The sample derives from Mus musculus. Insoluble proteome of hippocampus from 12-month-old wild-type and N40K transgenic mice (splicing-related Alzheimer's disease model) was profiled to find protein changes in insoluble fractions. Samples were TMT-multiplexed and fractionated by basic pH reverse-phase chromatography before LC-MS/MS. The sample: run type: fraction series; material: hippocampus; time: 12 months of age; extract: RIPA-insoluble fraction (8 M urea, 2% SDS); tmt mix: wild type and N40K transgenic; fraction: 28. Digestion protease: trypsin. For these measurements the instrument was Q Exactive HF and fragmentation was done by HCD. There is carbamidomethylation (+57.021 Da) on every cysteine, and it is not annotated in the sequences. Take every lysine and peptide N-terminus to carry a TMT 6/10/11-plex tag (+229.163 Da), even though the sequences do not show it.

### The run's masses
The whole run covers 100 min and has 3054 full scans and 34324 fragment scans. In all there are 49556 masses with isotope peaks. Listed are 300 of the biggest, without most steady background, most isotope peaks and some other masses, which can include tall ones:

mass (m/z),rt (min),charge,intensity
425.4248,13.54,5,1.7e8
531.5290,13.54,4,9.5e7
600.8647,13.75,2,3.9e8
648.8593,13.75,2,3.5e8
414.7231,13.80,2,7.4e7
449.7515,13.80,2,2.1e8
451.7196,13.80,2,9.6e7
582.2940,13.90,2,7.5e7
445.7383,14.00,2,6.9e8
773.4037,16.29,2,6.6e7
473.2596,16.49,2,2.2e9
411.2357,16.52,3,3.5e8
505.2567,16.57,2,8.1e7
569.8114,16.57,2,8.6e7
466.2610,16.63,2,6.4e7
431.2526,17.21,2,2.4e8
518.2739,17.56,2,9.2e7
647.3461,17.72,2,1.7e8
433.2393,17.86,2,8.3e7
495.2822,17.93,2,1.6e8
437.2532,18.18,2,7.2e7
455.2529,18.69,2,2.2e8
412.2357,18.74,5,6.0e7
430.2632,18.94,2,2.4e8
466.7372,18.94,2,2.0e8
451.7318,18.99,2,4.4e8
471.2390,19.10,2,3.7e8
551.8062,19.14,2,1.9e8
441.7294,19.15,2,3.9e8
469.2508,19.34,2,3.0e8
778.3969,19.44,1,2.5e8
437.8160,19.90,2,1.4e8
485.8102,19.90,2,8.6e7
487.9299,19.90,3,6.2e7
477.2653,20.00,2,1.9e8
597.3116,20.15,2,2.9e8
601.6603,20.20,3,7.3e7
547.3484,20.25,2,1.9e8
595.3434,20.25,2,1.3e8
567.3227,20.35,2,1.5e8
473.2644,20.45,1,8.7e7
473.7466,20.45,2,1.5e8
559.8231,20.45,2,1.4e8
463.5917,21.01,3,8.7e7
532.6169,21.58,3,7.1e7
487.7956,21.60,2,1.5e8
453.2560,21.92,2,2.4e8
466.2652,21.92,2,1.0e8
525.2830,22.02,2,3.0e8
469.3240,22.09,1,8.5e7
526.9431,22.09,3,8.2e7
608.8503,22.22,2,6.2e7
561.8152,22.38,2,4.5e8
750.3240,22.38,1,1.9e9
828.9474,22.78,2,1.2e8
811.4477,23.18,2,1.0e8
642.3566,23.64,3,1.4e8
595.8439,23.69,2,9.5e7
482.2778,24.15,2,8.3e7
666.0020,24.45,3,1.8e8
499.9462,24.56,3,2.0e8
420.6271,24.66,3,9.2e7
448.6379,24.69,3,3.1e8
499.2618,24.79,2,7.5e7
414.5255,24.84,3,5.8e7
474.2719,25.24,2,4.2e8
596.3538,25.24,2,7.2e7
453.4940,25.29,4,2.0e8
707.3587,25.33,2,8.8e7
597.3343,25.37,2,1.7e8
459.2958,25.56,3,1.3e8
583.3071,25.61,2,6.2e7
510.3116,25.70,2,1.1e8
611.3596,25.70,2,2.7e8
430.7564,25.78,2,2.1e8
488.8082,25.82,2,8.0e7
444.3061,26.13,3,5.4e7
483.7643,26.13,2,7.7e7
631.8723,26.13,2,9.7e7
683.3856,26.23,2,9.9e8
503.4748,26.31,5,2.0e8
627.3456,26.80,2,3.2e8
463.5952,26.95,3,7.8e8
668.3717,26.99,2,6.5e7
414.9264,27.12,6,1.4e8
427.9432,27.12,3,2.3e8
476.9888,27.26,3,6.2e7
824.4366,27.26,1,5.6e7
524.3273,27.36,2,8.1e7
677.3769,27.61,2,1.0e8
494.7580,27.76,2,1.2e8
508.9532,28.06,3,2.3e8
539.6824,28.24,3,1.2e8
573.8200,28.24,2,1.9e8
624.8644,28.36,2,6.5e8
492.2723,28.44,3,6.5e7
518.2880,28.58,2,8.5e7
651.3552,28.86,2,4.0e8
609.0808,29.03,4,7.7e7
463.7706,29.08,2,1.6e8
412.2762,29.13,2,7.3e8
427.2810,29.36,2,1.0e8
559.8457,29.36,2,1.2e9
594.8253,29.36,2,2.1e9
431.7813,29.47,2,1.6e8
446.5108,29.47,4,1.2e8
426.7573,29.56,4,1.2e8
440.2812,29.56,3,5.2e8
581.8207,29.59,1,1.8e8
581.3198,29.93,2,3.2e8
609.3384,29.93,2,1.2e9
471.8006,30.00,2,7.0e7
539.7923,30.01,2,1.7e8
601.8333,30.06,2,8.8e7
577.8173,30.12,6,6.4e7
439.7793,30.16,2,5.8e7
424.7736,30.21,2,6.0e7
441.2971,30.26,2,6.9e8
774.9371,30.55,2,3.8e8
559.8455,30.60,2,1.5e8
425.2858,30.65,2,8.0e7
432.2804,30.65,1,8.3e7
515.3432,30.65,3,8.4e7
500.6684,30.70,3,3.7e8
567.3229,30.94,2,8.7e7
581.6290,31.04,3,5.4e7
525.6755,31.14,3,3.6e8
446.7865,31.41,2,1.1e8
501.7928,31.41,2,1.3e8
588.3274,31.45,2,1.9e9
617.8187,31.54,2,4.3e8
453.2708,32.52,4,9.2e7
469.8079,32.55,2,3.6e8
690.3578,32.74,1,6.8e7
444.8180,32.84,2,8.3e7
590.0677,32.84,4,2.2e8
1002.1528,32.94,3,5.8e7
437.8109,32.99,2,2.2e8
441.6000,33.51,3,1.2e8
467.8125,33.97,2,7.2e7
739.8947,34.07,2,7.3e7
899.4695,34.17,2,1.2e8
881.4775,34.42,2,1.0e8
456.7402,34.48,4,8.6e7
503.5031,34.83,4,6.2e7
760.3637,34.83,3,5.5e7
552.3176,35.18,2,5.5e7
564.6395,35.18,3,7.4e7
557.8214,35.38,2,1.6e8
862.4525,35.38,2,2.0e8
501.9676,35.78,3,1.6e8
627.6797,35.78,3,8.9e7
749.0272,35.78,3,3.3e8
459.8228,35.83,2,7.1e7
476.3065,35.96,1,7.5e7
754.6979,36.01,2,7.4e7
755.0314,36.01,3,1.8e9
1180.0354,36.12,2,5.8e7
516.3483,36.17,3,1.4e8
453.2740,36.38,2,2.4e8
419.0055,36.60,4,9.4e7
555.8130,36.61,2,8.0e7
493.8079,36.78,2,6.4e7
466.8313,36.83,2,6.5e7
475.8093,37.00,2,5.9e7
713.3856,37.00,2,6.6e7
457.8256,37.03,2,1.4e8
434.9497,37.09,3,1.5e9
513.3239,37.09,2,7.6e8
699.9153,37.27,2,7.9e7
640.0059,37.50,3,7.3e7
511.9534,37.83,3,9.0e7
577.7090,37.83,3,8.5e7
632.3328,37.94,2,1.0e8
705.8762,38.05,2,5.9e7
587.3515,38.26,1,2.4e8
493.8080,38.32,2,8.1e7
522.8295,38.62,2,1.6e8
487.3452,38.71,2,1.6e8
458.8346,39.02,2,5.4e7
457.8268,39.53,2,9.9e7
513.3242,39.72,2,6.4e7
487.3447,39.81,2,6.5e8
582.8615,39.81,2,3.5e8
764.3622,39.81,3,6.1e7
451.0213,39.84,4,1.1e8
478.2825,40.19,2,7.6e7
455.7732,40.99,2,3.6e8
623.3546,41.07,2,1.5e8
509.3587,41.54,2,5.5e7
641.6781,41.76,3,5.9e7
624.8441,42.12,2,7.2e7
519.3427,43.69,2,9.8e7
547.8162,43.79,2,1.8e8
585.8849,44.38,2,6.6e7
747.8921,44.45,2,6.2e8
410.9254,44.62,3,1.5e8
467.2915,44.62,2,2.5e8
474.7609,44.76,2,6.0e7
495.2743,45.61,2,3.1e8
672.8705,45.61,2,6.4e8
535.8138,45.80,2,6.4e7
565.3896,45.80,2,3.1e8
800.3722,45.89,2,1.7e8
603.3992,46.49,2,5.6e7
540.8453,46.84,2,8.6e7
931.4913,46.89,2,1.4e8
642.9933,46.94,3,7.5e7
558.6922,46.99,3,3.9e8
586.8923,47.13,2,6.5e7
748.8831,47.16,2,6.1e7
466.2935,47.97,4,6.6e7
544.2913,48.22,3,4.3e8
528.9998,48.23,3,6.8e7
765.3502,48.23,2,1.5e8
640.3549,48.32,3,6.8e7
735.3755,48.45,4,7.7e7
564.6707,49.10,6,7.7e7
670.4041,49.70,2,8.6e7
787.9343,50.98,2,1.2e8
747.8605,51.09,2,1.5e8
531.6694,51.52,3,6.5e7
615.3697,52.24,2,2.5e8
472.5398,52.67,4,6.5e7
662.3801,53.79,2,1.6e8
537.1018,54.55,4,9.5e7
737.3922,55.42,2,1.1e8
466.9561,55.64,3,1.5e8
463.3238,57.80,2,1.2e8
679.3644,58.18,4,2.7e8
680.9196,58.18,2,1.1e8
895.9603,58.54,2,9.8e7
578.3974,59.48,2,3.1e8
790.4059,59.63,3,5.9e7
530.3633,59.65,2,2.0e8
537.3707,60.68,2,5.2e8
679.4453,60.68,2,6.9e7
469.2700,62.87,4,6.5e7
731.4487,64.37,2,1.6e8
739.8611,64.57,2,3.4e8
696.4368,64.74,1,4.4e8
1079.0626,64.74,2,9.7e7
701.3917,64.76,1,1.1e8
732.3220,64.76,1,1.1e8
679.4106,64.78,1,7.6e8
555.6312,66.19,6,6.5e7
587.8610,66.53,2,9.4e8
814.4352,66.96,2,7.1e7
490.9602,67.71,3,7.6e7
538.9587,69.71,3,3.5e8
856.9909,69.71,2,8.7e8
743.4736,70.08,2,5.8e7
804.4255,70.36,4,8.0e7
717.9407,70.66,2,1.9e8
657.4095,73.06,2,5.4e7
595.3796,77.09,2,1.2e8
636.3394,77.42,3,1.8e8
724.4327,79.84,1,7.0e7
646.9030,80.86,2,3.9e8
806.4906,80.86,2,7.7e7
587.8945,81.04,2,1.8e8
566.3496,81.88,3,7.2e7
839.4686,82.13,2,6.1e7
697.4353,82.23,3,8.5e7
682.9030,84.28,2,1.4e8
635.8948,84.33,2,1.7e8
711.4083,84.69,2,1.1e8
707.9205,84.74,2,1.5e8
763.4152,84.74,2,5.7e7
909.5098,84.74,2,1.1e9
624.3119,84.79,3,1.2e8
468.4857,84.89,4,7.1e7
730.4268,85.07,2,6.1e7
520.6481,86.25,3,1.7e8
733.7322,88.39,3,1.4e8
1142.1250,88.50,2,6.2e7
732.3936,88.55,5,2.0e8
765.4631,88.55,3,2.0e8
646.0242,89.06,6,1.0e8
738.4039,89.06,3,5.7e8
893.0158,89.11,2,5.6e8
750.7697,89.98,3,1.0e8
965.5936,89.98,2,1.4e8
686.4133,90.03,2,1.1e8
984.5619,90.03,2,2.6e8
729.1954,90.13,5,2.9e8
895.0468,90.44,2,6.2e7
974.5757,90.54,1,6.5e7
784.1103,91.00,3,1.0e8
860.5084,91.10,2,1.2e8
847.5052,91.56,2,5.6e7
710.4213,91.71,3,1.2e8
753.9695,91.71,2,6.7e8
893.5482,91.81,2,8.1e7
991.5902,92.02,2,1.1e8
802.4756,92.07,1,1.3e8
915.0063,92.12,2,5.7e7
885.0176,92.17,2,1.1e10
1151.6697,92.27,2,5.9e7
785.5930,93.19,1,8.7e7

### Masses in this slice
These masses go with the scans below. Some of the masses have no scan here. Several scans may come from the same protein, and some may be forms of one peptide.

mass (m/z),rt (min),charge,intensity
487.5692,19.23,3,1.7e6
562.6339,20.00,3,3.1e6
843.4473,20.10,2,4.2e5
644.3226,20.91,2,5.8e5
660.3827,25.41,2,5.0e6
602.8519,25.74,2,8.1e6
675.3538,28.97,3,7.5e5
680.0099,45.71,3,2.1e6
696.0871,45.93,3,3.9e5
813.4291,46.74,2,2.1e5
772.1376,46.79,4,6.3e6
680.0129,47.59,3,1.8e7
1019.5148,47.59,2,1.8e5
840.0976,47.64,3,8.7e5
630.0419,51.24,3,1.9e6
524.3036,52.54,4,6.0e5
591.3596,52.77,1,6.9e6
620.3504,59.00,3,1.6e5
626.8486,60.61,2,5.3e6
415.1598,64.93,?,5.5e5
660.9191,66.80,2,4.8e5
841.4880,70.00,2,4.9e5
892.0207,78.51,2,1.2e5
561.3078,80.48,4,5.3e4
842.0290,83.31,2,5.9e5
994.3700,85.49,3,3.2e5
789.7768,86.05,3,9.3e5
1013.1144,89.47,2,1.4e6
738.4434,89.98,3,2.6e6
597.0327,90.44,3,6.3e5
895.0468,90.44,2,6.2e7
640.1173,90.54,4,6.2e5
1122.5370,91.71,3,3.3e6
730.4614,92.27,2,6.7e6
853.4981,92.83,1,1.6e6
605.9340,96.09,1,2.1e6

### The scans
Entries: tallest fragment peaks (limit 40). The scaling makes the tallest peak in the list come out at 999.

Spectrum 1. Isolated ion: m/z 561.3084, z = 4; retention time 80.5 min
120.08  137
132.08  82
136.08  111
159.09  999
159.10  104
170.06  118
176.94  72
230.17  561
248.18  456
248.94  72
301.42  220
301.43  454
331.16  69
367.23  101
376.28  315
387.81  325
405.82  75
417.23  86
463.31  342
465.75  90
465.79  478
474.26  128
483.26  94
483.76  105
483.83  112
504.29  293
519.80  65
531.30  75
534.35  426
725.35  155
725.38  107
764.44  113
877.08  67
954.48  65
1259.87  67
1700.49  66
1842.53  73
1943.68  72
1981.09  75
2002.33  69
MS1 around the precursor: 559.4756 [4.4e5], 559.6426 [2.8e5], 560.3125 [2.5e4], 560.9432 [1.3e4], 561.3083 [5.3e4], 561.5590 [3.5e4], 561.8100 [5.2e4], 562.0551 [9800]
Matched peaks: 376.28 is y1+, 463.31 is y2+, 534.35 is y3+, 367.23 is b1+, 504.29 is b2+, 764.44 is b4+, 483.26 is b6++, 417.23 is b5-H2O++, 474.26 is b6-H2O++, 120.08 is F immonium, 159.09 is W immonium, 230.17 is tag ion, 483.76 is b6++ isotope
Likeliest peptide: HHLFSNITDVWEASK - 99%
Source protein: Rho guanine nucleotide exchange factor 26 (Arhgef26, D3YYY8)

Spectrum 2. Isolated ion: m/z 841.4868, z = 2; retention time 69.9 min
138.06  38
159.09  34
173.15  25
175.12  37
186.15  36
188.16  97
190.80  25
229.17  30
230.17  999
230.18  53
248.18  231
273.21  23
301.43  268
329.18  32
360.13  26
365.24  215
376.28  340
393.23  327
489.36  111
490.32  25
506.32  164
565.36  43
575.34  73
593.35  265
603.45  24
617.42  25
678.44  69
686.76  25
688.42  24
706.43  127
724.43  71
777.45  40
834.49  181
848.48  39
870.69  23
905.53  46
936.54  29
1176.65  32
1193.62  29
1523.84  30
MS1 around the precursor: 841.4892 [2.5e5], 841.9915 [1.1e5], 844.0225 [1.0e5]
Matched peaks: 376.28 is y1+, 489.36 is y2+, 617.42 is y3+, 777.45 is y4+, 848.48 is y5+, 1176.65 is y8+, 393.23 is b1+, 506.32 is b2+, 593.35 is b3+, 706.43 is b4+, 834.49 is b5+, 905.53 is b6+, 1193.62 is b8+, 575.34 is b3-H2O+, 688.42 is b4-H2O+, 365.24 is a1+, 565.36 is a3+, 678.44 is a4+, 329.18 is int SIQ, 360.13 is int QAC, 230.17 is tag ion
Likeliest peptide: YLSIQACQIK - 99%
Source protein: Leucine-rich repeat and calponin homology domain-containing protein 1 (Lrch1, P62046)

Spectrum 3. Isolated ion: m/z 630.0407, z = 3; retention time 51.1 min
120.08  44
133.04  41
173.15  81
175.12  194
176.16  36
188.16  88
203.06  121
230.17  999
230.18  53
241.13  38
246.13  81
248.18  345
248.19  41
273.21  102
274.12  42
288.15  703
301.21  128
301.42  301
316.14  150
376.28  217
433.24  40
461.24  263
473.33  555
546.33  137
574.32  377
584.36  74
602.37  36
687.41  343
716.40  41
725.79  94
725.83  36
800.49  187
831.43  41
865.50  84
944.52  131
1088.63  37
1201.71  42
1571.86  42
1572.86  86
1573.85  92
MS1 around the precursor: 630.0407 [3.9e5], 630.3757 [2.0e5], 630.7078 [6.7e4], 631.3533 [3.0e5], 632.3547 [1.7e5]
Matched peaks: 376.28 is y1+, 473.33 is y2+, 602.37 is y3+, 1088.63 is y7+, 1201.71 is y8+, 301.21 is b1+, 461.24 is b2+, 574.32 is b3+, 687.41 is b4+, 800.49 is b5+, 584.36 is y3-H2O+, 273.21 is a1+, 433.24 is a2+, 546.33 is a3+, 133.04 is C(cam) immonium, 230.17 is tag ion
Likeliest peptide: ACLILTTQREPK - 99%
Source protein: Serine/threonine-protein kinase mTOR (Mtor, Q9JLN9)

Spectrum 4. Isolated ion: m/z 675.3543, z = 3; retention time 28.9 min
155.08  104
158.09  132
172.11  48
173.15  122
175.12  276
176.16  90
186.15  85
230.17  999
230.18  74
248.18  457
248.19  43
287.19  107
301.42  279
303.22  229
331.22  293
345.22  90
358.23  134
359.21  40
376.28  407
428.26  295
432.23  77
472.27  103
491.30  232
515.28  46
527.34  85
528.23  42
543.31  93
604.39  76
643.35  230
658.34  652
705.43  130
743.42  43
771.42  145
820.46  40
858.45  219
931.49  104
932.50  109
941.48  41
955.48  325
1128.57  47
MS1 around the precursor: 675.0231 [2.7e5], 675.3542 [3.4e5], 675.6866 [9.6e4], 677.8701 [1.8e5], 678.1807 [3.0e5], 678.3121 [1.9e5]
Matched peaks: 376.28 is y1+, 491.30 is y2+, 604.39 is y3+, 705.43 is y4+, 820.46 is y5+, 358.23 is b1+, 472.27 is b2+, 543.31 is b3+, 658.34 is b4+, 771.42 is b5+, 858.45 is b6+, 931.49 is y6-NH3+, 743.42 is a5+, 230.17 is tag ion, 932.50 is y6-NH3+ isotope
Likeliest peptide: QNADISAM[+15.9949]QDTIN[+0.9840]K - 99%
Source protein: Neurofilament light polypeptide (Nefl, P08551)

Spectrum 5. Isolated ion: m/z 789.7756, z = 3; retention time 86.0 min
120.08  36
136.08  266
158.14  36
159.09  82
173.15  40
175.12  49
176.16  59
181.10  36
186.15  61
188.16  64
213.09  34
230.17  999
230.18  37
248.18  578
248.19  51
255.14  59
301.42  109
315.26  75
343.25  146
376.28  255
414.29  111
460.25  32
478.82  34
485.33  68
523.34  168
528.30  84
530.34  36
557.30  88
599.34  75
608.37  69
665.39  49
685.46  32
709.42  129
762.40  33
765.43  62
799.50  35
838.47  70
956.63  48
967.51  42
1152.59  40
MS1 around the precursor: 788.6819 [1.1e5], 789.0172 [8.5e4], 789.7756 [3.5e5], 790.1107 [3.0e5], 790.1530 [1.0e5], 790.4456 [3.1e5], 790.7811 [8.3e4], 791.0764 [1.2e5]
Matched peaks: 376.28 is y1+, 523.34 is y2+, 709.42 is y3+, 838.47 is y4+, 967.51 is y5+, 1152.59 is y7+, 343.25 is b1+, 414.29 is b2+, 485.33 is b3+, 956.63 is b5+, 478.82 is b5++, 608.37 is b7++, 665.39 is b8++, 765.43 is b10++, 315.26 is a1+, 120.08 is F immonium, 159.09 is W immonium, 230.17 is tag ion
Likeliest peptide: LAAKNMQNAEEWFK - 99%
Source protein: Neurofilament light polypeptide (Nefl, P08551)

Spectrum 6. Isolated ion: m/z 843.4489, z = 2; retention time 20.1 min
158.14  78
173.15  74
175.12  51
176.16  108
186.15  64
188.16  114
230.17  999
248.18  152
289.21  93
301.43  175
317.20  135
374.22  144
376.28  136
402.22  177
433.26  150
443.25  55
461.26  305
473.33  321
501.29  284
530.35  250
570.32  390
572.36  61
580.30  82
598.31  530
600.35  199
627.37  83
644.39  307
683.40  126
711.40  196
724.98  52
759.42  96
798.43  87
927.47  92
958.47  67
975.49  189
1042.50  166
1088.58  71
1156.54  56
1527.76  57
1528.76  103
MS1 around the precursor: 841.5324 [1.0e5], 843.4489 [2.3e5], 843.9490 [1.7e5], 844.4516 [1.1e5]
Matched peaks: 376.28 is y1+, 473.33 is y2+, 530.35 is y3+, 644.39 is y4+, 759.42 is y5+, 975.49 is y7+, 1088.58 is y8+, 317.20 is b1+, 374.22 is b2+, 461.26 is b3+, 598.31 is b4+, 711.40 is b5+, 798.43 is b6+, 927.47 is b7+, 1042.50 is b8+, 1156.54 is b9+, 627.37 is y4-NH3+, 958.47 is y7-NH3+, 443.25 is b3-H2O+, 580.30 is b4-H2O+, 289.21 is a1+, 433.26 is a3+, 570.32 is a4+, 683.40 is a5+, 230.17 is tag ion
Likeliest peptide: SGSHLSEDNGPK - 99%
Source protein: Isoform 2 of Disks large-associated protein 4 (Dlgap4, B1AZP2-2)

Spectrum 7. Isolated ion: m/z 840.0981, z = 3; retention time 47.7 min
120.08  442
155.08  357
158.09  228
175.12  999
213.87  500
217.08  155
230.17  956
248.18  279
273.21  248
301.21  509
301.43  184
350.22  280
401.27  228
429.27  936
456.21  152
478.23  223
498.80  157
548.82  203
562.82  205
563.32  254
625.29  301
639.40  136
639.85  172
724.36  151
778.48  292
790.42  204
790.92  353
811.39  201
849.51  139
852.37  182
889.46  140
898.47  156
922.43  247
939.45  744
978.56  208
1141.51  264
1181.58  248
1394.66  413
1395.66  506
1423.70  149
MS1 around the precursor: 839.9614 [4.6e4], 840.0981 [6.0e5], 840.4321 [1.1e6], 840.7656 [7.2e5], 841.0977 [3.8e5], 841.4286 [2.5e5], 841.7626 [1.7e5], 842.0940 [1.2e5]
Matched peaks: 175.12 is y1+, 478.23 is y4+, 625.29 is y5+, 724.36 is y6+, 811.39 is y7+, 939.45 is y8+, 1141.51 is y10+, 1394.66 is y13+, 301.21 is b1+, 429.27 is b2+, 639.40 is b4+, 562.82 is b8++, 639.85 is b10++, 790.42 is b13++, 158.09 is y1-NH3+, 922.43 is y8-NH3+, 778.48 is b5-NH3+, 849.51 is b6-NH3+, 978.56 is b7-NH3+, 273.21 is a1+, 401.27 is a2+, 155.08 is int PG, 217.08 is int SE, 456.21 is int PGVSD, 120.08 is F immonium, 230.17 is tag ion, 563.32 is b8++ isotope, 790.92 is b13++ isotope, 1395.66 is y13+ isotope
Likeliest peptide: AQPLRAEEPGVSDQSVFSSER - 99%
Source protein: Lamina-associated polypeptide 2, isoforms alpha/zeta (Tmpo, Q61033)

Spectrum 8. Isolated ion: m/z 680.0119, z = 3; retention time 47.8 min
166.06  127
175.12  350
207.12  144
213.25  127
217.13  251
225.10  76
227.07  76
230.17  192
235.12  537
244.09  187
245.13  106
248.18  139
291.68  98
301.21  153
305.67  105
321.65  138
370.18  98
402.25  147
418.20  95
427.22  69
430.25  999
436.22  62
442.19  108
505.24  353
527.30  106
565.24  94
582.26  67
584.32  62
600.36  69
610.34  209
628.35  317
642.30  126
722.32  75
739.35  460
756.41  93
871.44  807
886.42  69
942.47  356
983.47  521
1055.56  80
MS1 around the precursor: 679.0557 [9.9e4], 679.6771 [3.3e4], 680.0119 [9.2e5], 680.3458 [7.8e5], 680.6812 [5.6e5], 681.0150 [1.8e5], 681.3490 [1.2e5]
Matched peaks: 175.12 is y1+, 418.20 is y4+, 505.24 is y5+, 642.30 is y6+, 321.65 is y6++, 739.35 is y7+, 370.18 is y7++, 886.42 is y8+, 983.47 is y9+, 301.21 is b1+, 430.25 is b2+, 527.30 is b3+, 628.35 is b4+, 756.41 is b5+, 871.44 is b6+, 942.47 is b7+, 1055.56 is b8+, 722.32 is y7-NH3+, 610.34 is b4-H2O+, 402.25 is a2+, 600.36 is a4+, 207.12 is int PH-CO, 217.13 is int PF-CO, 225.10 is int HS, 235.12 is int PH, 244.09 is int QN[+0.9840], 245.13 is int PF, 442.19 is int PTQN[+0.9840], 565.24 is int PHSAGD, 230.17 is tag ion
Likeliest peptide: AEPTQN[+0.9840]ALPFPHSAGDR - 98%
Source protein: Homer protein homolog 1 (Homer1, Q9Z2Y3)

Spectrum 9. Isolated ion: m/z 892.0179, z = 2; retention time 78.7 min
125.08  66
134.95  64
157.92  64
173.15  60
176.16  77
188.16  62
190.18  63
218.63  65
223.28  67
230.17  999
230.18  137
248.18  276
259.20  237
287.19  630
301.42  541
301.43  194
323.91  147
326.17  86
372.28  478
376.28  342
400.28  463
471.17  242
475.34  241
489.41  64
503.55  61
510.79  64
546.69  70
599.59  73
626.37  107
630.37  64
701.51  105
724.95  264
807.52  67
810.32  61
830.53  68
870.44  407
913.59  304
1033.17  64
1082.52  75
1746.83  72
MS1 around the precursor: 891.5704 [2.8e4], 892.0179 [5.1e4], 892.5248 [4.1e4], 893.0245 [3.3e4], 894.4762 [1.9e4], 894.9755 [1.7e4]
Matched peaks: 376.28 is y1+, 475.34 is y2+, 701.51 is y4+, 913.59 is y6+, 287.19 is b1+, 400.28 is b2+, 626.37 is b4+, 870.44 is b6+, 1082.52 is b8+, 259.20 is a1+, 372.28 is a2+, 326.17 is int PDI, 471.17 is int PEED, 230.17 is tag ion
Likeliest peptide: GLPEEDPDIIVK - 99%
Source protein: Pleckstrin homology domain-containing family H member 3 (Plekhh3, Q8VCE9)

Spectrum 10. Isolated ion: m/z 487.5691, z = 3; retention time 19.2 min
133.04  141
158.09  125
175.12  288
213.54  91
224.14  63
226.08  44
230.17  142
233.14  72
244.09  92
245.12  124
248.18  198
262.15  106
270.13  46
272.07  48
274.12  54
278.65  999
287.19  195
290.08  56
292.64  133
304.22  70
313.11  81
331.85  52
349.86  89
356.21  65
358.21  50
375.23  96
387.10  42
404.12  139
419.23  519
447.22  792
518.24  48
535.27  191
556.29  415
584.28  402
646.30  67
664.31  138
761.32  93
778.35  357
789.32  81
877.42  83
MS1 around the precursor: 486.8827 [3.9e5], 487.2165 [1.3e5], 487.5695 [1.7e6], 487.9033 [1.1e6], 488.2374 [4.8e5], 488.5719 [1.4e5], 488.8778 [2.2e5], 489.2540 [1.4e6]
Matched peaks: 175.12 is y1+, 262.15 is y2+, 375.23 is y3+, 535.27 is y4+, 664.31 is y5+, 778.35 is y6+, 877.42 is y7+, 287.19 is b1+, 447.22 is b2+, 584.28 is b3+, 292.64 is b3++, 158.09 is y1-NH3+, 245.12 is y2-NH3+, 358.21 is y3-NH3+, 518.24 is y4-NH3+, 646.30 is y5-H2O+, 761.32 is y6-NH3+, 419.23 is a2+, 556.29 is a3+, 226.08 is int NE-H2O, 244.09 is int NE, 272.07 is int EC-H2O, 274.12 is int CL, 290.08 is int EC, 404.12 is int NEC, 133.04 is C(cam) immonium, 230.17 is tag ion
Likeliest peptide: GCHVNECLSR - 99%
Source protein: Prolow-density lipoprotein receptor-related protein 1 (Lrp1, Q91ZX7)

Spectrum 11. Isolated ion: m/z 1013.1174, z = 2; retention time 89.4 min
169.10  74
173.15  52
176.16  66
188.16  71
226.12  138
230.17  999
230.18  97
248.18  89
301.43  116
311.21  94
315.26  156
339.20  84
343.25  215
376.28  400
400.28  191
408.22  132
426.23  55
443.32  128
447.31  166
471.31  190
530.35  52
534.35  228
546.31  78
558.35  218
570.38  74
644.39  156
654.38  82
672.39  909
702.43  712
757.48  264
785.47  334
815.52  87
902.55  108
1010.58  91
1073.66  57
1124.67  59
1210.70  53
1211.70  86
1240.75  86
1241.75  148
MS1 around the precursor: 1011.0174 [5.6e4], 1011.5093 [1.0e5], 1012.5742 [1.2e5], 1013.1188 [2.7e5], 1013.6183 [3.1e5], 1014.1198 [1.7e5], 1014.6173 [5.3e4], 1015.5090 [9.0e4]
Matched peaks: 376.28 is y1+, 447.31 is y2+, 534.35 is y3+, 702.43 is y5+, 815.52 is y6+, 902.55 is y7+, 1240.75 is y11+, 343.25 is b1+, 400.28 is b2+, 471.31 is b3+, 558.35 is b4+, 672.39 is b5+, 785.47 is b6+, 1010.58 is b9+, 1210.70 is b11+, 654.38 is b5-H2O+, 315.26 is a1+, 443.32 is a3+, 530.35 is a4+, 644.39 is a5+, 757.48 is a6+, 169.10 is int PA, 226.12 is int PAG, 339.20 is int LPAG, 426.23 is int PAGIS, 230.17 is tag ion
Likeliest peptide: LGASNLPAGISLPASAK - 90%
Source protein: Amino acid transporter heavy chain SLC3A2 (Slc3a2, P10852)

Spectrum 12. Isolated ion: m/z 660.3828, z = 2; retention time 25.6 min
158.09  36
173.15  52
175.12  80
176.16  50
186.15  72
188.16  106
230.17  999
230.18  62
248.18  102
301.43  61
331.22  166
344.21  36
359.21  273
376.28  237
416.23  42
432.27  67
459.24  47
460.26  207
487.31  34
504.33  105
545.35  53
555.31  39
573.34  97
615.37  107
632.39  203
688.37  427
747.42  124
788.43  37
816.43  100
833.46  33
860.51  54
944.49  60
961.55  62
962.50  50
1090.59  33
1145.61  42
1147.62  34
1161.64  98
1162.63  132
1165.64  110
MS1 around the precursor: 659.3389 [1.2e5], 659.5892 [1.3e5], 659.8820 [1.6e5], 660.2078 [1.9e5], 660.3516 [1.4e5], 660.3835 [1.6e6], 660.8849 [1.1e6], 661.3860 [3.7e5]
Matched peaks: 376.28 is y1+, 504.33 is y2+, 632.39 is y3+, 747.42 is y4+, 860.51 is y5+, 961.55 is y6+, 359.21 is b1+, 460.26 is b2+, 573.34 is b3+, 688.37 is b4+, 816.43 is b5+, 944.49 is b6+, 487.31 is y2-NH3+, 615.37 is y3-NH3+, 331.22 is a1+, 432.27 is a2+, 545.35 is a3+, 788.43 is a5+, 230.17 is tag ion
Likeliest peptide: ETLDQQK - 99%
Source protein: Coatomer subunit alpha (Copa, Q8CIE6)

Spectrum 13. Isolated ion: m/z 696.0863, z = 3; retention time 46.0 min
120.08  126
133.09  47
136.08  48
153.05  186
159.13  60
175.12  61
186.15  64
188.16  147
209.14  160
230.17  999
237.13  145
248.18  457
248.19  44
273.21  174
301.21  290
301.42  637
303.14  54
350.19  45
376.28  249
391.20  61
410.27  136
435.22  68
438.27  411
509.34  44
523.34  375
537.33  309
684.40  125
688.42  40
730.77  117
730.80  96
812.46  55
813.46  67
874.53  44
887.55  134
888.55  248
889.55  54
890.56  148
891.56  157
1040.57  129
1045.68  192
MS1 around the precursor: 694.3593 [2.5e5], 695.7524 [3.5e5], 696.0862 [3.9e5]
Matched peaks: 376.28 is y1+, 1045.68 is y5+, 523.34 is y5++, 301.21 is b1+, 438.27 is b2+, 537.33 is b3+, 684.40 is b4+, 812.46 is b5+, 1040.57 is b7+, 273.21 is a1+, 410.27 is a2+, 509.34 is a3+, 120.08 is F immonium, 230.17 is tag ion, 813.46 is b5+ isotope
Likeliest peptide: AHVFQIDPNTKK as its M+1 isotope - 99%
Source protein: Homer protein homolog 1 (Homer1, Q9Z2Y3)

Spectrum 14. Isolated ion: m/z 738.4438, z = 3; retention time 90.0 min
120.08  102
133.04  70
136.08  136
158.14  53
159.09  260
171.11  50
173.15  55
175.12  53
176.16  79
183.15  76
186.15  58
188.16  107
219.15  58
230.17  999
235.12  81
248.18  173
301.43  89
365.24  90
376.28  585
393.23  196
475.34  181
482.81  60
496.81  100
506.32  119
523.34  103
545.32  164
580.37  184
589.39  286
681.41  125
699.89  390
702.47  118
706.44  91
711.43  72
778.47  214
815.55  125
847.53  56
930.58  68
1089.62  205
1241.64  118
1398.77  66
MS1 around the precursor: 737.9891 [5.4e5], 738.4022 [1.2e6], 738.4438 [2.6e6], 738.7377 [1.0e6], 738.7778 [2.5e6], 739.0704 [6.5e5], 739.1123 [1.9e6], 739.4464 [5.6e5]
Matched peaks: 376.28 is y1+, 475.34 is y2+, 589.39 is y3+, 702.47 is y4+, 815.55 is y5+, 930.58 is y6+, 393.23 is b1+, 506.32 is b2+, 496.81 is b4++, 1398.77 is b7+, 699.89 is b7++, 365.24 is a1+, 136.08 is Y immonium, 230.17 is tag ion
Likeliest peptide: YLKEYQDLLNVK - 99%
Source protein: Neurofilament light polypeptide (Nefl, P08551)
Probably co-isolated: RTIQFVDWCPTGFK, charge 3, m/z 738.40; its peaks: 523.34 is y2+, 580.37 is y3+, 681.41 is y4+, 778.47 is y5+, 1089.62 is b7+

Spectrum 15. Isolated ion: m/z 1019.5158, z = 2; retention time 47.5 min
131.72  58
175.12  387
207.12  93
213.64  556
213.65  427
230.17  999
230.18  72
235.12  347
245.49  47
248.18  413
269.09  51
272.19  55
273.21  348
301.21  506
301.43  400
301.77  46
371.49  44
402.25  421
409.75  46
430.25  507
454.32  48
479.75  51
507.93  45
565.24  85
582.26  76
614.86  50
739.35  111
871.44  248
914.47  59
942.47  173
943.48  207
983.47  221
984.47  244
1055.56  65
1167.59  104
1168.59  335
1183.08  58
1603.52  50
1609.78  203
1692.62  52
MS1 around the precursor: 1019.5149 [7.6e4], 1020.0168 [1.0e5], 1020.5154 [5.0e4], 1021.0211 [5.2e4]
Same neutral mass as scan 8, at another charge and at about the same time. The peaks in common include that scan's b1+, b2+, b6+, b7+, b8+, y1+, y7+ and y9+.
Matched peaks: 175.12 is y1+, 739.35 is y7+, 983.47 is y9+, 1167.59 is y11+, 301.21 is b1+, 430.25 is b2+, 871.44 is b6+, 942.47 is b7+, 1055.56 is b8+, 273.21 is a1+, 402.25 is a2+, 914.47 is a7+, 565.24 is int PHSAGD, 230.17 is tag ion, 984.47 is y9+ isotope
Likeliest peptide: AEPTQN[+0.9840]ALPFPHSAGDR - 60%; or AEPTQ[+0.9840]NALPFPHSAGDR - 25%
Positional isomers that this scan does not fully resolve.
Source protein: Homer protein homolog 1 (Homer1, Q9Z2Y3)

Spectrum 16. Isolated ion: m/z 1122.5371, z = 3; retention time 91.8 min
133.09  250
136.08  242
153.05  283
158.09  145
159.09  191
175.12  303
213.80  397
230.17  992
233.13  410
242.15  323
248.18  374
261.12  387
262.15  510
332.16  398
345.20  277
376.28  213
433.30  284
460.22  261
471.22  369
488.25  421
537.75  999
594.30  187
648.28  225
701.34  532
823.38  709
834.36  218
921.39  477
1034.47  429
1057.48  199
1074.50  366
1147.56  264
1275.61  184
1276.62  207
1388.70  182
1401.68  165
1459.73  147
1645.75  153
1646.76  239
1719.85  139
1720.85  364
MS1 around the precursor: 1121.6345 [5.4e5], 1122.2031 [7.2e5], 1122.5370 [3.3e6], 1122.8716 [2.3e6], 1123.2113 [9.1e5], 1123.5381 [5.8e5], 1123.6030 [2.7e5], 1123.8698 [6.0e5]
Matched peaks: 175.12 is y1+, 262.15 is y2+, 488.25 is y4+, 648.28 is y5+, 834.36 is y6+, 921.39 is y7+, 1034.47 is y8+, 1147.56 is y9+, 1275.61 is y10+, 1388.70 is y11+, 1459.73 is y12+, 1719.85 is y14+, 345.20 is b1+, 460.22 is b2+, 1074.50 is b7+, 537.75 is b7++, 594.30 is b8++, 1401.68 is b10+, 701.34 is b10++, 1645.75 is b12+, 823.38 is b12++, 158.09 is y1-NH3+, 471.22 is y4-NH3+, 1057.48 is b7-NH3+, 233.13 is int PY-CO, 242.15 is int IQ, 261.12 is int PY, 332.16 is int PYA, 136.08 is Y immonium, 159.09 is W immonium, 230.17 is tag ion, 1276.62 is y10+ isotope, 1646.76 is b12+ isotope, 1720.85 is y14+ isotope
Likeliest peptide: DDRQNTDIVDEDPYAIQIISWCPESR as its M+1 isotope - 99%
Source protein: Syntaxin-binding protein 5 (Stxbp5, Q8K400)

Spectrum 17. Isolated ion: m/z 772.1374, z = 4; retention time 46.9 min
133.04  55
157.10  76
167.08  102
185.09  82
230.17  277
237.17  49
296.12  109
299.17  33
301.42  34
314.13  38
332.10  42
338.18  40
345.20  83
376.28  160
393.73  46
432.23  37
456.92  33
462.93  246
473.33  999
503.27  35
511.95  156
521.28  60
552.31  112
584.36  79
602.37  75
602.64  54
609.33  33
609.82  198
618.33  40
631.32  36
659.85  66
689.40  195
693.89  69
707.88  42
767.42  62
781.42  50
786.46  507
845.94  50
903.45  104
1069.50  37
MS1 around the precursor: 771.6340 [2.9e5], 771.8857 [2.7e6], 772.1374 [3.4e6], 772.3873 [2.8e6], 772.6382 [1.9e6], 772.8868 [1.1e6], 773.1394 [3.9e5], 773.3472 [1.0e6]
Matched peaks: 376.28 is y1+, 473.33 is y2+, 237.17 is y2++, 602.37 is y3+, 689.40 is y4+, 786.46 is y5+, 393.73 is y5++, 345.20 is b1+, 432.23 is b2+, 503.27 is b3+, 631.32 is b4+, 552.31 is b6++, 609.82 is b7++, 584.36 is y3-H2O+, 157.10 is int PS-CO, 167.08 is int PS-H2O, 185.09 is int PS, 296.12 is int PSE-H2O, 314.13 is int PSE, 332.10 is int CGN, 133.04 is C(cam) immonium, 230.17 is tag ion
Likeliest peptide: DSAQKDDM[+15.9949]IFEDCGNVPSEPK - 90%
Source protein: Sodium/potassium-transporting ATPase subunit beta-1 (Atp1b1, P14094)

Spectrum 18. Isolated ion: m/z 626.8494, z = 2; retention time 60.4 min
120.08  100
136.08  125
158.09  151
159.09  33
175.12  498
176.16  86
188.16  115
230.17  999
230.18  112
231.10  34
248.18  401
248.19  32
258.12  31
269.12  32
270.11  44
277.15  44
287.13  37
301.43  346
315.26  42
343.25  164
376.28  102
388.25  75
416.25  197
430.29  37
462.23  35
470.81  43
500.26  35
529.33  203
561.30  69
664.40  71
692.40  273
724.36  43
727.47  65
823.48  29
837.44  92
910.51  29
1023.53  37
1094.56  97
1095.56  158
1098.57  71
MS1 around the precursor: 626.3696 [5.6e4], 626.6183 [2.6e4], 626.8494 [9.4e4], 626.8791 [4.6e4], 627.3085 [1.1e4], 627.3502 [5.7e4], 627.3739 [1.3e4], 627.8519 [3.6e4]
Matched peaks: 175.12 is y1+, 462.23 is y4+, 561.30 is y5+, 724.36 is y6+, 837.44 is y7+, 416.25 is b1+, 529.33 is b2+, 692.40 is b3+, 158.09 is y1-NH3+, 287.13 is y2-NH3+, 388.25 is a1+, 664.40 is a3+, 136.08 is Y immonium, 159.09 is W immonium, 230.17 is tag ion
Likeliest peptide: WLYVGTER - 99%
Source protein: Syntaxin-binding protein 5 (Stxbp5, Q8K400) (or a close relative)

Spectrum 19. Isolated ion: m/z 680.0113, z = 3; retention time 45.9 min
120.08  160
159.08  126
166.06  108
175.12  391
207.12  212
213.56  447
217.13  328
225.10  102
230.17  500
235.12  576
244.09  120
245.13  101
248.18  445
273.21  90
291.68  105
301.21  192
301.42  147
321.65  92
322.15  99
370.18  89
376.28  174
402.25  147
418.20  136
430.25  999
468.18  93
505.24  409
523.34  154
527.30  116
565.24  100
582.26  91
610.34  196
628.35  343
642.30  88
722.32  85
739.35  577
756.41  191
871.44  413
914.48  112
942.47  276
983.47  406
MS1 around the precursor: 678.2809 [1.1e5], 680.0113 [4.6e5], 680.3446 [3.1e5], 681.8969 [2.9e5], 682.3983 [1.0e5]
Same precursor as scan 8, but 2 min earlier. Shared peaks include that scan's y1+, y4+, y5+, y6+, y6++, y7+, y7++ and y9+.
Matched peaks: 175.12 is y1+, 418.20 is y4+, 505.24 is y5+, 642.30 is y6+, 321.65 is y6++, 739.35 is y7+, 370.18 is y7++, 983.47 is y9+, 301.21 is b1+, 430.25 is b2+, 527.30 is b3+, 628.35 is b4+, 756.41 is b5+, 871.44 is b6+, 942.47 is b7+, 722.32 is y7-NH3+, 610.34 is b4-H2O+, 273.21 is a1+, 402.25 is a2+, 914.48 is a7+, 159.08 is int SA, 207.12 is int PH-CO, 217.13 is int PF-CO, 225.10 is int HS, 235.12 is int PH, 244.09 is int QN[+0.9840], 245.13 is int PF, 322.15 is int PHS, 565.24 is int PHSAGD, 120.08 is F immonium, 230.17 is tag ion
Likeliest peptide: AEPTQN[+0.9840]ALPFPHSAGDR - 98%
Source protein: Homer protein homolog 1 (Homer1, Q9Z2Y3)

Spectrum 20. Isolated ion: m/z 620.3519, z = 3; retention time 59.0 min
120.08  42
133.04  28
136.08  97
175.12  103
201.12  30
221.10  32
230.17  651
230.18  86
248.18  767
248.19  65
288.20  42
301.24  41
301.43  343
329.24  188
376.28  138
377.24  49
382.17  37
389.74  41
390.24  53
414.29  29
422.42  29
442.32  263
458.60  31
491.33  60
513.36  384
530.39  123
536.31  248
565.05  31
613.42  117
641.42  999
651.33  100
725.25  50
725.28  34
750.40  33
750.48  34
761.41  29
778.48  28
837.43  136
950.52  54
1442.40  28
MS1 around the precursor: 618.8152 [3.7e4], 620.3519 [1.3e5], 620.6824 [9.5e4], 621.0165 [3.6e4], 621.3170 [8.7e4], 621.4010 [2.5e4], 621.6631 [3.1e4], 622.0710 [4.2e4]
Matched peaks: 376.28 is y1+, 536.31 is y2+, 651.33 is y3+, 750.40 is y4+, 837.43 is y5+, 950.52 is y6+, 329.24 is b1+, 442.32 is b2+, 513.36 is b3+, 641.42 is b4+, 778.48 is b5+, 389.74 is b5++, 301.24 is a1+, 613.42 is a4+, 750.48 is a5+, 201.12 is int LS, 133.04 is C(cam) immonium, 230.17 is tag ion
Likeliest peptide: VIAQHMLSVDCK - 90%
Source protein: Breast cancer anti-estrogen resistance protein 3 homolog (Bcar3, Q9QZK2)

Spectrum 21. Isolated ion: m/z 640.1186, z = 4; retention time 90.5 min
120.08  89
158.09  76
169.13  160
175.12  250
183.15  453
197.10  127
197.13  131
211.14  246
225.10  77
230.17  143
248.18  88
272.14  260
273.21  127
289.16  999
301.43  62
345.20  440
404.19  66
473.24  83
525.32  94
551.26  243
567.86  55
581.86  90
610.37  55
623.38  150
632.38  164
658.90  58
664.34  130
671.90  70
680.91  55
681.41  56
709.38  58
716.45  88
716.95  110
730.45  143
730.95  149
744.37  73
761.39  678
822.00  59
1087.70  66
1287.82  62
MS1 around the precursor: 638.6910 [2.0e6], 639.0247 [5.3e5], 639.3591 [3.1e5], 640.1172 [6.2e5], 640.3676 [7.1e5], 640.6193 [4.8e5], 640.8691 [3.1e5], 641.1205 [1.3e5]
Matched peaks: 175.12 is y1+, 289.16 is y2+, 404.19 is y3+, 551.26 is y4+, 664.34 is y5+, 761.39 is y6+, 345.20 is b1+, 525.32 is b8++, 581.86 is b9++, 632.38 is b10++, 680.91 is b11++, 730.45 is b12++, 158.09 is y1-NH3+, 272.14 is y2-NH3+, 744.37 is y6-NH3+, 709.38 is b5-NH3+, 623.38 is b10-H2O++, 671.90 is b11-H2O++, 169.13 is int PV-CO, 183.15 is int PL-CO, 197.10 is int SH-CO, 197.13 is int PV, 211.14 is int PL, 225.10 is int SH, 473.24 is int PIFD, 120.08 is F immonium, 230.17 is tag ion, 681.41 is b11++ isotope, 730.95 is b12++ isotope
Likeliest peptide: DPAGRPLLLTPVLSHPIFDNR - 99%
Source protein: Transcription factor p65 (Rela, Q04207)

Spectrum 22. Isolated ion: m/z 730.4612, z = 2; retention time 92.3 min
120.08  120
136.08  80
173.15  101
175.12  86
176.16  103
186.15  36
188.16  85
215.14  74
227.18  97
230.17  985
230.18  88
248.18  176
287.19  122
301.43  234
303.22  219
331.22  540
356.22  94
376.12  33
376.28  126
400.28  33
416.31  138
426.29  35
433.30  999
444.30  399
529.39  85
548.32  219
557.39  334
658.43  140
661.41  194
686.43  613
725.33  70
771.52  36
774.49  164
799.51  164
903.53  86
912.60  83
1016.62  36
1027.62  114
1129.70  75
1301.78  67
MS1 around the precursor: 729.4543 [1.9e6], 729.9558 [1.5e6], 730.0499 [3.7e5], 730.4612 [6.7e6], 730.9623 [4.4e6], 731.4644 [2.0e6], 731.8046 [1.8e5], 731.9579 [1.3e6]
Matched peaks: 376.28 is y1+, 433.30 is y2+, 548.32 is y3+, 661.41 is y4+, 774.49 is y5+, 903.53 is y6+, 1016.62 is y7+, 1129.70 is y8+, 331.22 is b1+, 444.30 is b2+, 557.39 is b3+, 686.43 is b4+, 799.51 is b5+, 912.60 is b6+, 1027.62 is b7+, 426.29 is b2-H2O+, 303.22 is a1+, 416.31 is a2+, 529.39 is a3+, 658.43 is a4+, 771.52 is a5+, 227.18 is int LL, 356.22 is int LLE, 230.17 is tag ion
Likeliest peptide: TLLEILDGK - 99%
Source protein: Homer protein homolog 1 (Homer1, Q9Z2Y3)

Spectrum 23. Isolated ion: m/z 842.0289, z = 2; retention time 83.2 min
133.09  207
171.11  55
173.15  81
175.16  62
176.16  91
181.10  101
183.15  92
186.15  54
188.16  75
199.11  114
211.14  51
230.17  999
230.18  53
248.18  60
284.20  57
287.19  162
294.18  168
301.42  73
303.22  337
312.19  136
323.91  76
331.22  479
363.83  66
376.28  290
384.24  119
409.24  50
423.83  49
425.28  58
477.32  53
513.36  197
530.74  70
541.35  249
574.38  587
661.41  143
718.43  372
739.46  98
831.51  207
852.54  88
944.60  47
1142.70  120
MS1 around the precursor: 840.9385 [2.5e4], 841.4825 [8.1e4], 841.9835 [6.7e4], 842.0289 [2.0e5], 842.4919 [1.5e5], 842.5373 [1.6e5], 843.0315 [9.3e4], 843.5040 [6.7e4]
Matched peaks: 376.28 is y1+, 477.32 is y2+, 574.38 is y3+, 661.41 is y4+, 718.43 is y5+, 831.51 is y6+, 944.60 is y7+, 1142.70 is y9+, 331.22 is b1+, 541.35 is b3+, 739.46 is b5+, 852.54 is b6+, 303.22 is a1+, 513.36 is a3+, 171.11 is int IG, 181.10 is int PT-H2O, 183.15 is int PL-CO, 199.11 is int PT, 211.14 is int PL, 284.20 is int IIG, 294.18 is int LPT-H2O, 312.19 is int LPT, 409.24 is int PLPT, 425.28 is int LPTI, 230.17 is tag ion
Likeliest peptide: TPLPTIIGSPTK - 99%
Source protein: Serine/threonine-protein kinase ULK2 (Ulk2, Q9QY01)

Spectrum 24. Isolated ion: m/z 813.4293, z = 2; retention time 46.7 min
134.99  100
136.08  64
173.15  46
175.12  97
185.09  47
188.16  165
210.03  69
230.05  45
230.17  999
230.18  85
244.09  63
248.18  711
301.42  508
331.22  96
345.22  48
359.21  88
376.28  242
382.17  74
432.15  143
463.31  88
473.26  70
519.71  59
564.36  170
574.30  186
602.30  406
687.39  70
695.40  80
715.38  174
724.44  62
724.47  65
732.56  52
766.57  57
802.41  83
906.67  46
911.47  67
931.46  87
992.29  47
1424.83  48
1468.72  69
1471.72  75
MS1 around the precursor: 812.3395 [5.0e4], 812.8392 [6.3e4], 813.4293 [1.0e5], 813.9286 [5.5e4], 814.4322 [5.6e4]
Matched peaks: 376.28 is y1+, 463.31 is y2+, 564.36 is y3+, 695.40 is y4+, 911.47 is y6+, 359.21 is b1+, 473.26 is b2+, 602.30 is b3+, 715.38 is b4+, 802.41 is b5+, 931.46 is b6+, 331.22 is a1+, 574.30 is a3+, 687.39 is a4+, 230.17 is tag ion
Likeliest peptide: ENELSEMTSK - 99%
Source protein: Histone-lysine N-methyltransferase SETDB1 (Setdb1, O88974)

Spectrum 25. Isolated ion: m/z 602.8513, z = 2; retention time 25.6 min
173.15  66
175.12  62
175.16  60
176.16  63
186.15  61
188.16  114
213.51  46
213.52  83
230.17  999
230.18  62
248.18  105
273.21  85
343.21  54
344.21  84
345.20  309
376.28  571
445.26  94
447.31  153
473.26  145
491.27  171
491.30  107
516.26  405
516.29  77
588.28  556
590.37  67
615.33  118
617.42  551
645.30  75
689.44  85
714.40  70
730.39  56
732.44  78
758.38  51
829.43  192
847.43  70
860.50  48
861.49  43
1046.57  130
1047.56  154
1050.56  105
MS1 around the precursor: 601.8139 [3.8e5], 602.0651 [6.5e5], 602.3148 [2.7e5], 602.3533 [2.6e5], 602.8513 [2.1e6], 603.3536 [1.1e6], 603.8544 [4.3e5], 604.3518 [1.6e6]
Matched peaks: 376.28 is y1+, 491.30 is y2+, 590.37 is y3+, 689.44 is y4+, 861.49 is y6+, 344.21 is b1+, 516.26 is b3+, 615.33 is b4+, 714.40 is b5+, 829.43 is b6+, 230.17 is tag ion
Likeliest peptide: NGDVVDK - 99%
Source protein: Thioredoxin, mitochondrial (Txn2, P97493)

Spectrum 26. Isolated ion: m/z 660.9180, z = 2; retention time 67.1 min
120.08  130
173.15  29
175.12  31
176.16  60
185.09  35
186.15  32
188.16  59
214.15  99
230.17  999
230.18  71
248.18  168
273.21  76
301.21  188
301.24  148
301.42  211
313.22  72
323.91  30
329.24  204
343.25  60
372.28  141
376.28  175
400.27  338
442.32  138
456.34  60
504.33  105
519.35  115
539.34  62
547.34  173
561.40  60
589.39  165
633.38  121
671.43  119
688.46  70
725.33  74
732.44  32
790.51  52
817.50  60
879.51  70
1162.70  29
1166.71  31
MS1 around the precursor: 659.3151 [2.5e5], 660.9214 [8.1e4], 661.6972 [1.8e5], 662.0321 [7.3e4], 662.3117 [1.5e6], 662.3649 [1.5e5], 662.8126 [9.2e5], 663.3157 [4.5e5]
Matched peaks: 376.28 is y1+, 504.33 is y2+, 633.38 is y3+, 732.44 is y4+, 879.51 is y5+, 329.24 is b1+, 442.32 is b2+, 589.39 is b3+, 688.46 is b4+, 817.50 is b5+, 301.24 is a1+, 561.40 is a3+, 120.08 is F immonium, 230.17 is tag ion
Likeliest peptide: VLFVEQK - 99%
Source protein: Large ribosomal subunit protein bL33m (Mrpl33, Q9CQP0)

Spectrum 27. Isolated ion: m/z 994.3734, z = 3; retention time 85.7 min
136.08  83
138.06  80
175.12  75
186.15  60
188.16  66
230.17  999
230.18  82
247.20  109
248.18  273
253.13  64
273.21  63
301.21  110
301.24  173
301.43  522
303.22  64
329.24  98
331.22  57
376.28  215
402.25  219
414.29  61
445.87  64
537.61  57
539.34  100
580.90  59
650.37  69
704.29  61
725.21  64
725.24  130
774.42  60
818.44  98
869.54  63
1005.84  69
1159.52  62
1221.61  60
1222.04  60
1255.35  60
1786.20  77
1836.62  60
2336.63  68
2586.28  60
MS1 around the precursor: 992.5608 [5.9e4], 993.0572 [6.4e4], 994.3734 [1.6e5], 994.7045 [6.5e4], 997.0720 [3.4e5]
Matched peaks: nothing assigned
Likeliest peptide: not identified

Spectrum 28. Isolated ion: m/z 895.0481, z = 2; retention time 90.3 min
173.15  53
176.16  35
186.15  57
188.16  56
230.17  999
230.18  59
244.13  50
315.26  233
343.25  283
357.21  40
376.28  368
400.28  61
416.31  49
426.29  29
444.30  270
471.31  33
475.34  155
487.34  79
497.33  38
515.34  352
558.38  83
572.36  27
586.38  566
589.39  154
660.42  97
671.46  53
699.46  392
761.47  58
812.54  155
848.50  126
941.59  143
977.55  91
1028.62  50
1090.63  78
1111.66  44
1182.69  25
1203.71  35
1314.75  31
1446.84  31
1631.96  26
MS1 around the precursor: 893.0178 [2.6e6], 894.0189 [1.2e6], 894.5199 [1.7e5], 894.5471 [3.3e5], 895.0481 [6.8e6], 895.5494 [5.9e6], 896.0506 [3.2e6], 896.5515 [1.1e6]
Matched peaks: 376.28 is y1+, 475.34 is y2+, 589.39 is y3+, 660.42 is y4+, 761.47 is y5+, 848.50 is y6+, 977.55 is y7+, 1090.63 is y8+, 1203.71 is y9+, 1446.84 is y12+, 343.25 is b1+, 444.30 is b2+, 515.34 is b3+, 586.38 is b4+, 699.46 is b5+, 812.54 is b6+, 941.59 is b7+, 1028.62 is b8+, 1314.75 is b11+, 572.36 is y3-NH3+, 426.29 is b2-H2O+, 497.33 is b3-H2O+, 1111.66 is b9-H2O+, 1182.69 is b10-H2O+, 315.26 is a1+, 416.31 is a2+, 487.34 is a3+, 558.38 is a4+, 671.46 is a5+, 244.13 is int TAA, 357.21 is int TAAL, 230.17 is tag ion
Likeliest peptide: LTAALLESTANVK - 99%
Source protein: Homer protein homolog 1 (Homer1, Q9Z2Y3)

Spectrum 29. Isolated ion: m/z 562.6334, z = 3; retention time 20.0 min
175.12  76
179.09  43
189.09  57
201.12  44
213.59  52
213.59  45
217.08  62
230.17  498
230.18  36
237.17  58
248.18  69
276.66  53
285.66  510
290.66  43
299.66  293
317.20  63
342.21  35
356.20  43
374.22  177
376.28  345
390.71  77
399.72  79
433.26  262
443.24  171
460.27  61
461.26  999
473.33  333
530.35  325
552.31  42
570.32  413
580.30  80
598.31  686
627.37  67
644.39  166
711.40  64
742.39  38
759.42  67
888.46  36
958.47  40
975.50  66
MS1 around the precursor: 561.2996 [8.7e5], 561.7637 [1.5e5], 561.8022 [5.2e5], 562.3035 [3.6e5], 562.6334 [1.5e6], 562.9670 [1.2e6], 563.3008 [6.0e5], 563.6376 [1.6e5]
Same neutral mass as scan 6, at another charge and at about the same time. Recurring here: that scan's b4+, b5+, y1+, y2+, y3+, y4+, y5+ and y7+.
Matched peaks: 376.28 is y1+, 473.33 is y2+, 237.17 is y2++, 530.35 is y3+, 644.39 is y4+, 759.42 is y5+, 888.46 is y6+, 975.50 is y7+, 317.20 is b1+, 374.22 is b2+, 461.26 is b3+, 598.31 is b4+, 299.66 is b4++, 711.40 is b5+, 356.20 is b5++, 399.72 is b6++, 627.37 is y4-NH3+, 742.39 is y5-NH3+, 958.47 is y7-NH3+, 443.24 is b3-H2O+, 580.30 is b4-H2O+, 290.66 is b4-H2O++, 390.71 is b6-H2O++, 433.26 is a3+, 570.32 is a4+, 189.09 is int SE-CO, 201.12 is int LS, 217.08 is int SE, 230.17 is tag ion
Likeliest peptide: SGSHLSEDNGPK - 99%
Source protein: Isoform 2 of Disks large-associated protein 4 (Dlgap4, B1AZP2-2)

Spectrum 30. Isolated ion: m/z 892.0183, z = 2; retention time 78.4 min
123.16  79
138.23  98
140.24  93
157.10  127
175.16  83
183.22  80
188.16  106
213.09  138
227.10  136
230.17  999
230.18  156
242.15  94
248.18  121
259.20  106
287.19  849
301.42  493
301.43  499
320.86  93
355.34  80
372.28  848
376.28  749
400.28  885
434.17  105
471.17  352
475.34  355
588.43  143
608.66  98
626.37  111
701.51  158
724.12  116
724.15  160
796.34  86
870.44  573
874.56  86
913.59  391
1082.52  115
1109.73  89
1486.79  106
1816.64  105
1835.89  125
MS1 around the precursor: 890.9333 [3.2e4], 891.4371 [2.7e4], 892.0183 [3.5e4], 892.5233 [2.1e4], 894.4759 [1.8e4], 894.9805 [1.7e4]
Same precursor as scan 9 and at about the same time. The peaks in common include that scan's b2+, b4+, b6+, b8+, y1+, y2+, y4+ and y6+.
Matched peaks: 376.28 is y1+, 475.34 is y2+, 588.43 is y3+, 701.51 is y4+, 913.59 is y6+, 287.19 is b1+, 400.28 is b2+, 626.37 is b4+, 870.44 is b6+, 1082.52 is b8+, 259.20 is a1+, 372.28 is a2+, 213.09 is int DP, 227.10 is int PE, 471.17 is int PEED, 230.17 is tag ion
Likeliest peptide: GLPEEDPDIIVK - 99%
Source protein: Pleckstrin homology domain-containing family H member 3 (Plekhh3, Q8VCE9)

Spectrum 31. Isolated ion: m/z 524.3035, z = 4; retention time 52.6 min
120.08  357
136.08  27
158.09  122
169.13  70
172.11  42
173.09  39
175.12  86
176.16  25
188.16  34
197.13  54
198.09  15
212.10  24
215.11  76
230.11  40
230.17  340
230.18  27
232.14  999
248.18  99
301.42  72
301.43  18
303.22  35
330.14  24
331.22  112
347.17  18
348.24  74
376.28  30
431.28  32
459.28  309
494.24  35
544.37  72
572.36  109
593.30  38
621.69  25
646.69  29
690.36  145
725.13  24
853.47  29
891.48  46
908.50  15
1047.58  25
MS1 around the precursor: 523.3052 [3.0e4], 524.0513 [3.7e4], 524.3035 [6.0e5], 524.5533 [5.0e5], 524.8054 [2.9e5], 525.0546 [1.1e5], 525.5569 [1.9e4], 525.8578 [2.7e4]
Matched peaks: 175.12 is y1+, 232.14 is y2+, 347.17 is y3+, 494.24 is y4+, 593.30 is y5+, 690.36 is y6+, 331.22 is b1+, 459.28 is b2+, 572.36 is b3+, 891.48 is b6+, 1047.58 is b7+, 621.69 is b12+++, 158.09 is y1-NH3+, 215.11 is y2-NH3+, 330.14 is y3-NH3+, 303.22 is a1+, 431.28 is a2+, 544.37 is a3+, 169.13 is int PV-CO, 197.13 is int PV, 120.08 is F immonium, 230.17 is tag ion
Likeliest peptide: TQIFGDRKPVFDGR - 99%
Source protein: Protein argonaute-2 (Ago2, Q8CJG0)

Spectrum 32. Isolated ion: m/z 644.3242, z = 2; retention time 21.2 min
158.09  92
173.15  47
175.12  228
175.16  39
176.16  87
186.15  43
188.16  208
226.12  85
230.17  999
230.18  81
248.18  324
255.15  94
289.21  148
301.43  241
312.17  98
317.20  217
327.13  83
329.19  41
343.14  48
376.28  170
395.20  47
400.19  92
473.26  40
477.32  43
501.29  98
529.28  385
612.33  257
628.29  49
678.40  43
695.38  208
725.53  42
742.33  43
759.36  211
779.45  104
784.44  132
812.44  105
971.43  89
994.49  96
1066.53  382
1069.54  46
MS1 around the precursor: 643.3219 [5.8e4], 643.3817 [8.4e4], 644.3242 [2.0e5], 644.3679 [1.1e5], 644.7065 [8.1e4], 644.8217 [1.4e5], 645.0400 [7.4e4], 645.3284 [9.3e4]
Matched peaks: 175.12 is y1+, 759.36 is y6+, 971.43 is y8+, 317.20 is b1+, 529.28 is b3+, 158.09 is y1-NH3+, 400.19 is y3-NH3+, 628.29 is y5-NH3+, 742.33 is y6-NH3+, 289.21 is a1+, 501.29 is a3+, 327.13 is int PDN, 343.14 is int NPM, 230.17 is tag ion
Likeliest peptide: SPDNPMNQR - 35%
Source protein: Coiled-coil domain-containing protein 124 (Ccdc124, Q9D8X2), if the peptide is right

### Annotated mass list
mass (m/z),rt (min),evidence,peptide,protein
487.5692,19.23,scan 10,GCHVNECLSR,Lrp1
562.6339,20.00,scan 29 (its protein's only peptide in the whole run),SGSHLSEDNGPK,Dlgap4 (rests on one peptide)
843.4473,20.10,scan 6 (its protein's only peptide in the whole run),SGSHLSEDNGPK,Dlgap4 (rests on one peptide)
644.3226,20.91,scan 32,SPDNPMNQR (only a guess),"Ccdc124, if the peptide is right"
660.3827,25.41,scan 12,ETLDQQK,Copa
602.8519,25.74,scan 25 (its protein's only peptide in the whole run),NGDVVDK,Txn2 (rests on one peptide)
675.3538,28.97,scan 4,QNADISAM[+15.9949]QDTIN[+0.9840]K,Nefl
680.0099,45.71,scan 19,AEPTQN[+0.9840]ALPFPHSAGDR,Homer1
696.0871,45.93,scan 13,AHVFQIDPNTKK as its M+1 isotope,Homer1
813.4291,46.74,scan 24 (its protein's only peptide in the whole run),ENELSEMTSK,Setdb1 (rests on one peptide)
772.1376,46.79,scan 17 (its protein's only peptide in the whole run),DSAQKDDM[+15.9949]IFEDCGNVPSEPK,Atp1b1 (rests on one peptide)
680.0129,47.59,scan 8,AEPTQN[+0.9840]ALPFPHSAGDR,Homer1
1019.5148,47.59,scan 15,AEPTQN[+0.9840]ALPFPHSAGDR (site uncertain),Homer1
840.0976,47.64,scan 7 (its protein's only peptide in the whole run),AQPLRAEEPGVSDQSVFSSER,Tmpo (rests on one peptide)
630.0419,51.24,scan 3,ACLILTTQREPK,Mtor
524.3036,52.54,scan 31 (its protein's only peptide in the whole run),TQIFGDRKPVFDGR,Ago2 (rests on one peptide)
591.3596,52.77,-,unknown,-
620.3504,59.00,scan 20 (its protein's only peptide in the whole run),VIAQHMLSVDCK,Bcar3 (rests on one peptide)
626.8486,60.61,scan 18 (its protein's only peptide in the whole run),WLYVGTER,Stxbp5 (or a close relative) (rests on one peptide)
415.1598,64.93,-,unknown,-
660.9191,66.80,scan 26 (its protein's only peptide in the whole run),VLFVEQK,Mrpl33 (rests on one peptide)
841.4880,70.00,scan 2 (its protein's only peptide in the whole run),YLSIQACQIK,Lrch1 (rests on one peptide)
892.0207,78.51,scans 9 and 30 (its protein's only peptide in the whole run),GLPEEDPDIIVK,Plekhh3 (rests on one peptide)
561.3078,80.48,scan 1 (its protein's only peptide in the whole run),HHLFSNITDVWEASK,Arhgef26 (rests on one peptide)
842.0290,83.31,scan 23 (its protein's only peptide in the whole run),TPLPTIIGSPTK,Ulk2 (rests on one peptide)
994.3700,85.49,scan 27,unknown,-
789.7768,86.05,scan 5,LAAKNMQNAEEWFK,Nefl
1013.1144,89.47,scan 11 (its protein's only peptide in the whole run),LGASNLPAGISLPASAK,Slc3a2 (rests on one peptide)
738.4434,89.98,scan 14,YLKEYQDLLNVK,Nefl
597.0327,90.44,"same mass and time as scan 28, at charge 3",LTAALLESTANVK,Homer1
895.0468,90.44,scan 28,LTAALLESTANVK,Homer1
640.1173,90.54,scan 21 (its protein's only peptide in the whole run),DPAGRPLLLTPVLSHPIFDNR,Rela (rests on one peptide)
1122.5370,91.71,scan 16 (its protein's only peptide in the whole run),DDRQNTDIVDEDPYAIQIISWCPESR as its M+1 isotope,Stxbp5 (rests on one peptide)
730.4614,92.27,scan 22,TLLEILDGK,Homer1
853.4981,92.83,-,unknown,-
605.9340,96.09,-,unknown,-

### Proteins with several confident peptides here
- Scans 4, 5 and 14: 3 peptides of Neurofilament light polypeptide (Nefl, P08551). These scans cover residues 269-282, 341-354 and 369-380 of its 543 residues.
- Scans 8, 13, 15, 19, 22 and 28: 4 peptides of Homer protein homolog 1 (Homer1, Q9Z2Y3). These scans cover residues 11-22, 164-180, 209-221 and 340-348 of its 366 residues.
- Scans 16 and 18: 2 peptides of Syntaxin-binding protein 5 (Stxbp5, Q8K400). These scans cover residues 157-164 and 490-515 of its 1152 residues. 1 of the peptides could also come from a close relative.